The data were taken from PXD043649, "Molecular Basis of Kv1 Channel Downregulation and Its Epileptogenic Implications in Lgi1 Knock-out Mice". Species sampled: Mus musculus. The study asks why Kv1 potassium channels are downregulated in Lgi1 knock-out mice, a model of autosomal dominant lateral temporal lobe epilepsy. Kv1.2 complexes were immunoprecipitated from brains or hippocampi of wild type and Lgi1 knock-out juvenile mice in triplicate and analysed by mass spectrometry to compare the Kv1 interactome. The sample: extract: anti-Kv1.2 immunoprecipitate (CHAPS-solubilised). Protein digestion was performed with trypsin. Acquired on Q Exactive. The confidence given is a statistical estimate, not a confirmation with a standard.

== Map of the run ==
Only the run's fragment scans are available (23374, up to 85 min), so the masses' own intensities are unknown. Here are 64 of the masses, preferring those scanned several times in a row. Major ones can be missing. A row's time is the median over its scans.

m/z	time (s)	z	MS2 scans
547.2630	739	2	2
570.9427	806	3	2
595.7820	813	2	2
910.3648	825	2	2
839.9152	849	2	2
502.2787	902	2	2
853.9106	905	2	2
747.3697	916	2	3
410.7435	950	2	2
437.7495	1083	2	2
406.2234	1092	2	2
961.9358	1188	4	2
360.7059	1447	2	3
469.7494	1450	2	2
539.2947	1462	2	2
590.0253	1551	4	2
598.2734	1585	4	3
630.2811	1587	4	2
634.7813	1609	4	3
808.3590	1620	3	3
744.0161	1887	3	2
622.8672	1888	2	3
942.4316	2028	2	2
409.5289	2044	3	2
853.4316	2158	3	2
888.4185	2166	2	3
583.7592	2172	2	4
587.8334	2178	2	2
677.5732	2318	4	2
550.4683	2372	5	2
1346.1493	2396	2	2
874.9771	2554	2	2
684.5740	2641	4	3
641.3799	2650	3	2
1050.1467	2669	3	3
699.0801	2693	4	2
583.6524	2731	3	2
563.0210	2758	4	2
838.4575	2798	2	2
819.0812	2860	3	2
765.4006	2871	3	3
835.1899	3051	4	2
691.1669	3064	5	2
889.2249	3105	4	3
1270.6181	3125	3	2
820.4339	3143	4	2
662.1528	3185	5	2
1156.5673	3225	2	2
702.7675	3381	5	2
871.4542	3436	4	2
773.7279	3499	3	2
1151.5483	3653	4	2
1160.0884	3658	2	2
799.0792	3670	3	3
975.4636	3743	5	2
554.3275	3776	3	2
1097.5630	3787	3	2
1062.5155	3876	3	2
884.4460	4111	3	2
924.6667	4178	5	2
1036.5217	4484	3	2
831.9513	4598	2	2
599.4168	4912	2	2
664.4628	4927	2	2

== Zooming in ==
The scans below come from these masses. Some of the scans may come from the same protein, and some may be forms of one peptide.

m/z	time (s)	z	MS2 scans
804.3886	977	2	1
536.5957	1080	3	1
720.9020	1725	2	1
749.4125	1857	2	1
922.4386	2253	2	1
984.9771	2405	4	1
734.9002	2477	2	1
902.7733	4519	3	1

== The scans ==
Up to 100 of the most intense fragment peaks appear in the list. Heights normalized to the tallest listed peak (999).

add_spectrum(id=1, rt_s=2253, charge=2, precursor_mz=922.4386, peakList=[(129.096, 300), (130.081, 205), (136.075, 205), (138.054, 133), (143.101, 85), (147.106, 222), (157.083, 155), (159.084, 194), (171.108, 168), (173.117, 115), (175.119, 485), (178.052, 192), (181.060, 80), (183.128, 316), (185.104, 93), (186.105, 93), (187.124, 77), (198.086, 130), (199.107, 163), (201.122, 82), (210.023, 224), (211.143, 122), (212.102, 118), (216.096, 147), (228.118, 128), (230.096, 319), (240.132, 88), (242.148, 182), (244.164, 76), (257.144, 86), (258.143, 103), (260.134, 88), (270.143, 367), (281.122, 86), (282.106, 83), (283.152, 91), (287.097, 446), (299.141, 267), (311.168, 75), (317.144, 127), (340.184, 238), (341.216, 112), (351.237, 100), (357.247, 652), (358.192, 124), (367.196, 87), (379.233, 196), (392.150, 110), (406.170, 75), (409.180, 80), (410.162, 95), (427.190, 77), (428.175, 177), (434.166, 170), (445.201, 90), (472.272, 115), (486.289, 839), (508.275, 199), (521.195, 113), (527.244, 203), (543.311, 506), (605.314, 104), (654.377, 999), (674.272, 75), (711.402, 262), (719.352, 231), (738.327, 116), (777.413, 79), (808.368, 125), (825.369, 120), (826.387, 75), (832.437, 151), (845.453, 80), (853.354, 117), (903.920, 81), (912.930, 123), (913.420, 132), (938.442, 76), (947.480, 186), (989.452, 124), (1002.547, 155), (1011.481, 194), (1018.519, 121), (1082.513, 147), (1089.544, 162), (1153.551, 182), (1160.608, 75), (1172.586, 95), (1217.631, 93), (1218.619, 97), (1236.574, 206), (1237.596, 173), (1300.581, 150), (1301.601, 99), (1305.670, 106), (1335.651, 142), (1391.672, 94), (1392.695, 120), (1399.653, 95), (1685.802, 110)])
Peaks accounted for:
ion	m/z
y3 +PLK	357.25
y4 +D	472.27
y7 +SAF	777.41
y9 +SM(ox)	1011.48
y10 +A	1082.51
y11 +A	1153.55
y12 +M(ox)	1300.58
y13 +V	1399.65
b2 +QS	216.10
b3 +T	317.14
b4 +Q	445.20
y9-CH4SO	947.48
y10-CH4SO	1018.52
y11-CH4SO	1089.54
y13-CH4SO	1335.65
b2-H2O	198.09
b4-H2O	427.19
b4-NH3	428.18
b5-NH3	527.24
b6-NH3	674.27
parent-H2O++	913.42
Rank 1: QSTQVM(ox)AASM(ox)SAFDPLK, probability 98%
Source protein: TFG protein (Tfg, Q9Z1A1)

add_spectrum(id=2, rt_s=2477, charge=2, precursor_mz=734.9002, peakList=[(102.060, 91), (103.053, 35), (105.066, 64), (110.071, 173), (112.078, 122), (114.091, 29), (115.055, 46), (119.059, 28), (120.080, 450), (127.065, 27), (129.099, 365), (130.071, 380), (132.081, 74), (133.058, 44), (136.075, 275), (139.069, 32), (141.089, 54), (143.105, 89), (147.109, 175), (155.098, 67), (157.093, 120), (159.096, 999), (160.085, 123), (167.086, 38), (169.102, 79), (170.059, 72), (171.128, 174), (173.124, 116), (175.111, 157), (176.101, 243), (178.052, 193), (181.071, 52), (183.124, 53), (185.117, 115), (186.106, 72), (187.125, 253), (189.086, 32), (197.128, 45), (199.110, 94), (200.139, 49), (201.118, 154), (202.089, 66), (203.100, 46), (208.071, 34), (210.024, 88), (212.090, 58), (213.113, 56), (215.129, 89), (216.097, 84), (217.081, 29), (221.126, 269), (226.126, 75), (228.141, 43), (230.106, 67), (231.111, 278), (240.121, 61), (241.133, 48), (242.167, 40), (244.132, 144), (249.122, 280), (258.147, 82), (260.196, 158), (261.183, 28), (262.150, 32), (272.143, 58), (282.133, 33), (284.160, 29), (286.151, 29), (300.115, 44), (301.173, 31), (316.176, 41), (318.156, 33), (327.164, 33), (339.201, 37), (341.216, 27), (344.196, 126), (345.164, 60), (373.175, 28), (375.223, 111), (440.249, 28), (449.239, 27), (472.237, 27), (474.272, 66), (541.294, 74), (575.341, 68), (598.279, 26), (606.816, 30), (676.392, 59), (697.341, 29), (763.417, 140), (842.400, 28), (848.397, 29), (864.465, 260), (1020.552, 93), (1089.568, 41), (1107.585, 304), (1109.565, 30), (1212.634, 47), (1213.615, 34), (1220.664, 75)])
Peaks accounted for:
ion	m/z
y2 +LK	260.20
y3 +D	375.22
y5 +TV	575.34
y6 +T	676.39
y7 +S	763.42
y8 +T	864.47
y9 +K(fo)	1020.55
y10 +S	1107.59
y11 +I	1220.66
b2 +FT	249.12
b4 +IS	449.24
y10-H2O	1089.57
b2-H2O	231.11
b3-H2O	344.20
a2	221.13
Imm-F	120.08
Rank 1: FTISK(fo)TSTTVDLK, probability 90%

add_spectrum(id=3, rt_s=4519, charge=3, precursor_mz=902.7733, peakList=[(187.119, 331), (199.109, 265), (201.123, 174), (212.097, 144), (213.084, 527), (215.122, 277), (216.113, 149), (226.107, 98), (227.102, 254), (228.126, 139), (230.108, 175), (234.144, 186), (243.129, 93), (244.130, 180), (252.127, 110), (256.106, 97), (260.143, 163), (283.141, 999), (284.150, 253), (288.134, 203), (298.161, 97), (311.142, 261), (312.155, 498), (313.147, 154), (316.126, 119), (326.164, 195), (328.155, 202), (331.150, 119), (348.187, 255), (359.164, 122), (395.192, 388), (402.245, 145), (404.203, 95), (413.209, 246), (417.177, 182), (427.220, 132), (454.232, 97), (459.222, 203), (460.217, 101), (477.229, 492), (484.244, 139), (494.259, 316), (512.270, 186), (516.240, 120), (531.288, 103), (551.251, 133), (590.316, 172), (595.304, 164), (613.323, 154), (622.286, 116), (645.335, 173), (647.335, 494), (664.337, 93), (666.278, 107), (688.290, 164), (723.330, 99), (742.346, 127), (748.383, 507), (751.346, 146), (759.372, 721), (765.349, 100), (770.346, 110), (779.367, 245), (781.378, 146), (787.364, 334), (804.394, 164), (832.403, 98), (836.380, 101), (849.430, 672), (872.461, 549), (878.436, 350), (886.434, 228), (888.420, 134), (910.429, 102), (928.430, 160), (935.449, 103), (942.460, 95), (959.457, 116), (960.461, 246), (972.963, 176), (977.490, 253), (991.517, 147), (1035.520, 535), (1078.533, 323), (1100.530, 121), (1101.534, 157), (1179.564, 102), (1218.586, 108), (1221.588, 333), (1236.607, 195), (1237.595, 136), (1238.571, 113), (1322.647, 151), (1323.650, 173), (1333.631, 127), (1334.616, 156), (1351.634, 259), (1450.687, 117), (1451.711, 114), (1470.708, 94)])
Peaks accounted for:
ion	m/z
b7++	404.20
b13++	647.34
y2-H2O	244.13
b3-H2O	311.14
b12-NH3++	595.30
Rank 1: DGRDHIIGVVGSSM(ox)PLIGDHQDEDK, probability 20% or PEVADTC(cam)SLASPASVC(cam)RTQHLHLR selected as M+1, probability 15%

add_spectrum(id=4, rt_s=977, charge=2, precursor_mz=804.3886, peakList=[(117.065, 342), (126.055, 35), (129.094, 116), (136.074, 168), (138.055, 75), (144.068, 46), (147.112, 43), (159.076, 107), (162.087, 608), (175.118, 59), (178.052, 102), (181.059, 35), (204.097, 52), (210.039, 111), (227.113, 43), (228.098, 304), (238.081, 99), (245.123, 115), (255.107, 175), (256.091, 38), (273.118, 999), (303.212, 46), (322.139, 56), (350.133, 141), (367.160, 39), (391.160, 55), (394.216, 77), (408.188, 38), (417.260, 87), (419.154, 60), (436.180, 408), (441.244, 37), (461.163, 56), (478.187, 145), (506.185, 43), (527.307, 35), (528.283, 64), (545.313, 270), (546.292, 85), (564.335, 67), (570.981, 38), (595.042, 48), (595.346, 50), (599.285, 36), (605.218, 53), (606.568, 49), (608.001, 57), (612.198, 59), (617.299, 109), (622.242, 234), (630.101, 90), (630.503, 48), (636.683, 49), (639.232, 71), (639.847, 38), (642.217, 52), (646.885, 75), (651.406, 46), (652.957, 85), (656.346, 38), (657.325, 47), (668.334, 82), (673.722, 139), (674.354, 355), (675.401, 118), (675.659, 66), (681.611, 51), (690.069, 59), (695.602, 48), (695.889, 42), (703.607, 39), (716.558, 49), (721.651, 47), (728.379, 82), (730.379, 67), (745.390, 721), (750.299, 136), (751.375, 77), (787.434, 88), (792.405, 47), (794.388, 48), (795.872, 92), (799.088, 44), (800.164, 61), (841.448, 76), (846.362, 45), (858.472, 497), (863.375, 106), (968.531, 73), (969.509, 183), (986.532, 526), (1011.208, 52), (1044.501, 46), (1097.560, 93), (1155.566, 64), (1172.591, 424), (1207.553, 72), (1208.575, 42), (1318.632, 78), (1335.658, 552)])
Peaks accounted for:
ion	m/z
y1 +K	147.11
y2 +R	303.21
y5 +ANE(cam)	674.35
y6 +L	787.43
y7 +A	858.47
y8 +Q	986.53
y5-H2O	656.35
y5-NH3	657.33
y7-NH3	841.45
y8-NH3	969.51
y9-H2O	1097.56
parent-NH3++	795.87
Rank 1: FDETEQALANE(cam)RK, probability 55%
Source protein: Probable ATP-dependent RNA helicase DDX46 (Ddx46, Q569Z5), if the peptide is right

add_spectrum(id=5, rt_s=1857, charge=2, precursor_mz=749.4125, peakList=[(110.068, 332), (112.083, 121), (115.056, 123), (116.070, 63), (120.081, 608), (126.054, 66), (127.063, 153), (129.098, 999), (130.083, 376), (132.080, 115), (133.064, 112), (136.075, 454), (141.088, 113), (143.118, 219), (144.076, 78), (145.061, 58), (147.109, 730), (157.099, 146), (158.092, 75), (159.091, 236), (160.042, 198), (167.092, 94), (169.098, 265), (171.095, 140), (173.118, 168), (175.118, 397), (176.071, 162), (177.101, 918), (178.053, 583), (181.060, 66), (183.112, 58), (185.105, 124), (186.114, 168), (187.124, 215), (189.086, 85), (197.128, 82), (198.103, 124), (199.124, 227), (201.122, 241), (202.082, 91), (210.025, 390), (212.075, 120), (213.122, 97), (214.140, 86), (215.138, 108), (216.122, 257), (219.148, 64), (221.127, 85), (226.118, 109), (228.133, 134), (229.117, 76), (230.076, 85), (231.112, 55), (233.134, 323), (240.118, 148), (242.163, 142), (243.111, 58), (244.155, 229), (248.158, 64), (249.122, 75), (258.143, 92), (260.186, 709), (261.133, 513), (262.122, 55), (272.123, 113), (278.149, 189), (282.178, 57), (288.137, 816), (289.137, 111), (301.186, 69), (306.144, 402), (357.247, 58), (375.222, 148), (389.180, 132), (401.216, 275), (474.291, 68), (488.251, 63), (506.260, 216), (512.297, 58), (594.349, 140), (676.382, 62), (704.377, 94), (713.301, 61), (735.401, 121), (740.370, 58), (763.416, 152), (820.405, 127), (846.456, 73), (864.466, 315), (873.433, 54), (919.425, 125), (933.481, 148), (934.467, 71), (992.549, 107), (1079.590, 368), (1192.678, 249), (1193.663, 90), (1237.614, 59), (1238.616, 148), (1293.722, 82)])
Relative to scan 2, this peptide measures about 29.02 Da heavier. Recurring here: that scan's y3, y6, y7 and y8.
Peaks accounted for:
ion	m/z
y3 +DLK	375.22
y4 +V	474.29
y6 +TT	676.38
y7 +S	763.42
y8 +T	864.47
y9 +K	992.55
y10 +S	1079.59
y11 +I	1192.68
y12 +T	1293.72
b2 +(cam)-FT	306.14
b4 +IS	506.26
b6 +KT	735.40
b11	1238.62
y8-H2O	846.46
b2-H2O	288.14
b3-H2O	401.22
b4-H2O	488.25
a1	177.10
a2	278.15
Imm-F	120.08
Rank 1: (cam)-FTISKTSTTVDLK, probability 85%

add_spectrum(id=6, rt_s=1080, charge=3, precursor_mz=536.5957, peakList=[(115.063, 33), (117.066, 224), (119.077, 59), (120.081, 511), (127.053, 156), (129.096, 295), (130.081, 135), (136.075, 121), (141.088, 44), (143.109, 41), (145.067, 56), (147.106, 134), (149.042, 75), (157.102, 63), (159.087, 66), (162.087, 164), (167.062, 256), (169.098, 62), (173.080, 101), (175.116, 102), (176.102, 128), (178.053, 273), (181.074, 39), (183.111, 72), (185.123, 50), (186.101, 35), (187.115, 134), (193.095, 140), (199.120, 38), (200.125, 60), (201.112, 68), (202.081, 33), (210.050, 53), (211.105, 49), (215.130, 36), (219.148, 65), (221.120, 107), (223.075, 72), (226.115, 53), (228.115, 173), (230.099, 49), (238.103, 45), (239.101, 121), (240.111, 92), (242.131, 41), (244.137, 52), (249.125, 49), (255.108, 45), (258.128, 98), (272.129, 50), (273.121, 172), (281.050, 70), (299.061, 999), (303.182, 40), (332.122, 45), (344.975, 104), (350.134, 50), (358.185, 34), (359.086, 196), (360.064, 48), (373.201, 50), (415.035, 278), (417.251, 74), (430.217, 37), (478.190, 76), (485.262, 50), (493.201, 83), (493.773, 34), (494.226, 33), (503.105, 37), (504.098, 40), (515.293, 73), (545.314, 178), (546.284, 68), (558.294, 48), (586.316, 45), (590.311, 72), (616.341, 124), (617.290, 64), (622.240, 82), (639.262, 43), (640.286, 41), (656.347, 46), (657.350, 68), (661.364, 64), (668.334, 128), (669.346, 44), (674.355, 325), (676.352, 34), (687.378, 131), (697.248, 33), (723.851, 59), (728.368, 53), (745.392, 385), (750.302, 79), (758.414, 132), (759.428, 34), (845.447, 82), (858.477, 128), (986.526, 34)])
Peaks accounted for: none made
Rank 1: not identified

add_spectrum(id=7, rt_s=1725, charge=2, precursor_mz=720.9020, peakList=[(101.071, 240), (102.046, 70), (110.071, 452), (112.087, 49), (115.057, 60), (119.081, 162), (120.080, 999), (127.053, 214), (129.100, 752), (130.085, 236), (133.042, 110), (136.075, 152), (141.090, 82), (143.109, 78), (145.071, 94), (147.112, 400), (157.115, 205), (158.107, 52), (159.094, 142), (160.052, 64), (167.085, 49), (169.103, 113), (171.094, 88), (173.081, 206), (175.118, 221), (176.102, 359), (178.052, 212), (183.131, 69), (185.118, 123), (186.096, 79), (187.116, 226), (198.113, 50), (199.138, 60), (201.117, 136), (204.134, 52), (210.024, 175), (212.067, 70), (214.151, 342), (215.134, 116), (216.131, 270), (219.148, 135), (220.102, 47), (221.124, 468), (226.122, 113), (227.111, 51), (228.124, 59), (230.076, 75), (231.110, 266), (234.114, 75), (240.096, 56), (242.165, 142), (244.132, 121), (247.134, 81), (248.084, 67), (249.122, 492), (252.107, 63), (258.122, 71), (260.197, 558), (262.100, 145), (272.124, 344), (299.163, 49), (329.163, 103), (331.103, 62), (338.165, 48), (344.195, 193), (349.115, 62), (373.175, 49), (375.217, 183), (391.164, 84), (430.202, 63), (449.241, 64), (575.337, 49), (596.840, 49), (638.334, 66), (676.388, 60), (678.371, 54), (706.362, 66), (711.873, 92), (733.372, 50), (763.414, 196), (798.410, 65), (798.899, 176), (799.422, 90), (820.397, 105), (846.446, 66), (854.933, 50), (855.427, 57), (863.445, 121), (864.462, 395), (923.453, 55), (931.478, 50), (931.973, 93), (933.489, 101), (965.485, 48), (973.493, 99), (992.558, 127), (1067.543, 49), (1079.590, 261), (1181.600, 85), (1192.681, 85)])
Relative to scan 5, the neutral mass is about 57.02 Da lighter. The peaks in common include that scan's y3, y6, y7, y8, y9, y10 and y11. Shifted by that mass: that scan's b2 to 249.12, b4 to 449.24, b6 to 678.37, b11 to 1181.60.
Peaks accounted for:
ion	m/z
y1 +K	147.11
y2 +L	260.20
y3 +D	375.22
y5 +TV	575.34
y6 +T	676.39
y7 +S	763.41
y8 +T	864.46
y9 +K	992.56
y10 +S	1079.59
y11 +I	1192.68
y11++	596.84
b2 +FT	249.12
b4 +IS	449.24
b6 +KT	678.37
b11	1181.60
y1-NH3	130.09
y8-H2O	846.45
b2-H2O	231.11
b3-H2O	344.20
Imm-F	120.08
Rank 1: FTISKTSTTVDLK, probability 99%

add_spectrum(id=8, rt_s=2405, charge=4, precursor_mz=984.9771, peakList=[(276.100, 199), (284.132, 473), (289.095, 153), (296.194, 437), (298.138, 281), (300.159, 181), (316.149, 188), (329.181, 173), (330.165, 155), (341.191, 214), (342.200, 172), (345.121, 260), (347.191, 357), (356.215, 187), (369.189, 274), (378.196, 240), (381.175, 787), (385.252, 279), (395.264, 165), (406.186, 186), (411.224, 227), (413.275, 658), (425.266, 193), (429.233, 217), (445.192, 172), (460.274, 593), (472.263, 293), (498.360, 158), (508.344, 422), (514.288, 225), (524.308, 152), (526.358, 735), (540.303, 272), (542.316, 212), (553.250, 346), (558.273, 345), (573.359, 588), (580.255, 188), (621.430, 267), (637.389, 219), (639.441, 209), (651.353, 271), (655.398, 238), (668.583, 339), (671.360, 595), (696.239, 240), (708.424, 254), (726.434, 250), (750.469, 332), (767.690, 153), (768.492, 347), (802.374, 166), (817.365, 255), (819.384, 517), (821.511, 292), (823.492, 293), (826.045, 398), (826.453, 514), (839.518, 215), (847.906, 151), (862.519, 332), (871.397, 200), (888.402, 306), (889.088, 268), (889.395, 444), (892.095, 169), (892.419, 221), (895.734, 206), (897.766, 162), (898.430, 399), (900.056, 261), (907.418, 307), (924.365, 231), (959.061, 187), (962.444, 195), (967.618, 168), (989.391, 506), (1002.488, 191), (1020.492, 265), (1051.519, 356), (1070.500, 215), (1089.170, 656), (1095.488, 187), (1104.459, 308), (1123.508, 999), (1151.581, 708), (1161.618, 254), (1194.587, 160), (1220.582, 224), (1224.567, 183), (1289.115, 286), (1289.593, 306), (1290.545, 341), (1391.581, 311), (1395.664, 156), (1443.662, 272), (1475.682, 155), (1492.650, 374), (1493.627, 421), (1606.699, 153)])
Peaks accounted for: none made
Rank 1: none found

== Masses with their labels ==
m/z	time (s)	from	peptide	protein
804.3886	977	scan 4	FDETEQALANE(cam)RK (uncertain)	Ddx46, if the peptide is right
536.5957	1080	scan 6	no label	-
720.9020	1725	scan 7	FTISKTSTTVDLK	-
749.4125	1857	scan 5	(cam)-FTISKTSTTVDLK	-
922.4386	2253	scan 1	QSTQVM(ox)AASM(ox)SAFDPLK	Tfg
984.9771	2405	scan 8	no label	-
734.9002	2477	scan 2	FTISK(fo)TSTTVDLK	-
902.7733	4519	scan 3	DGRDHIIGVVGSSM(ox)PLIGDHQDEDK (only a guess)	-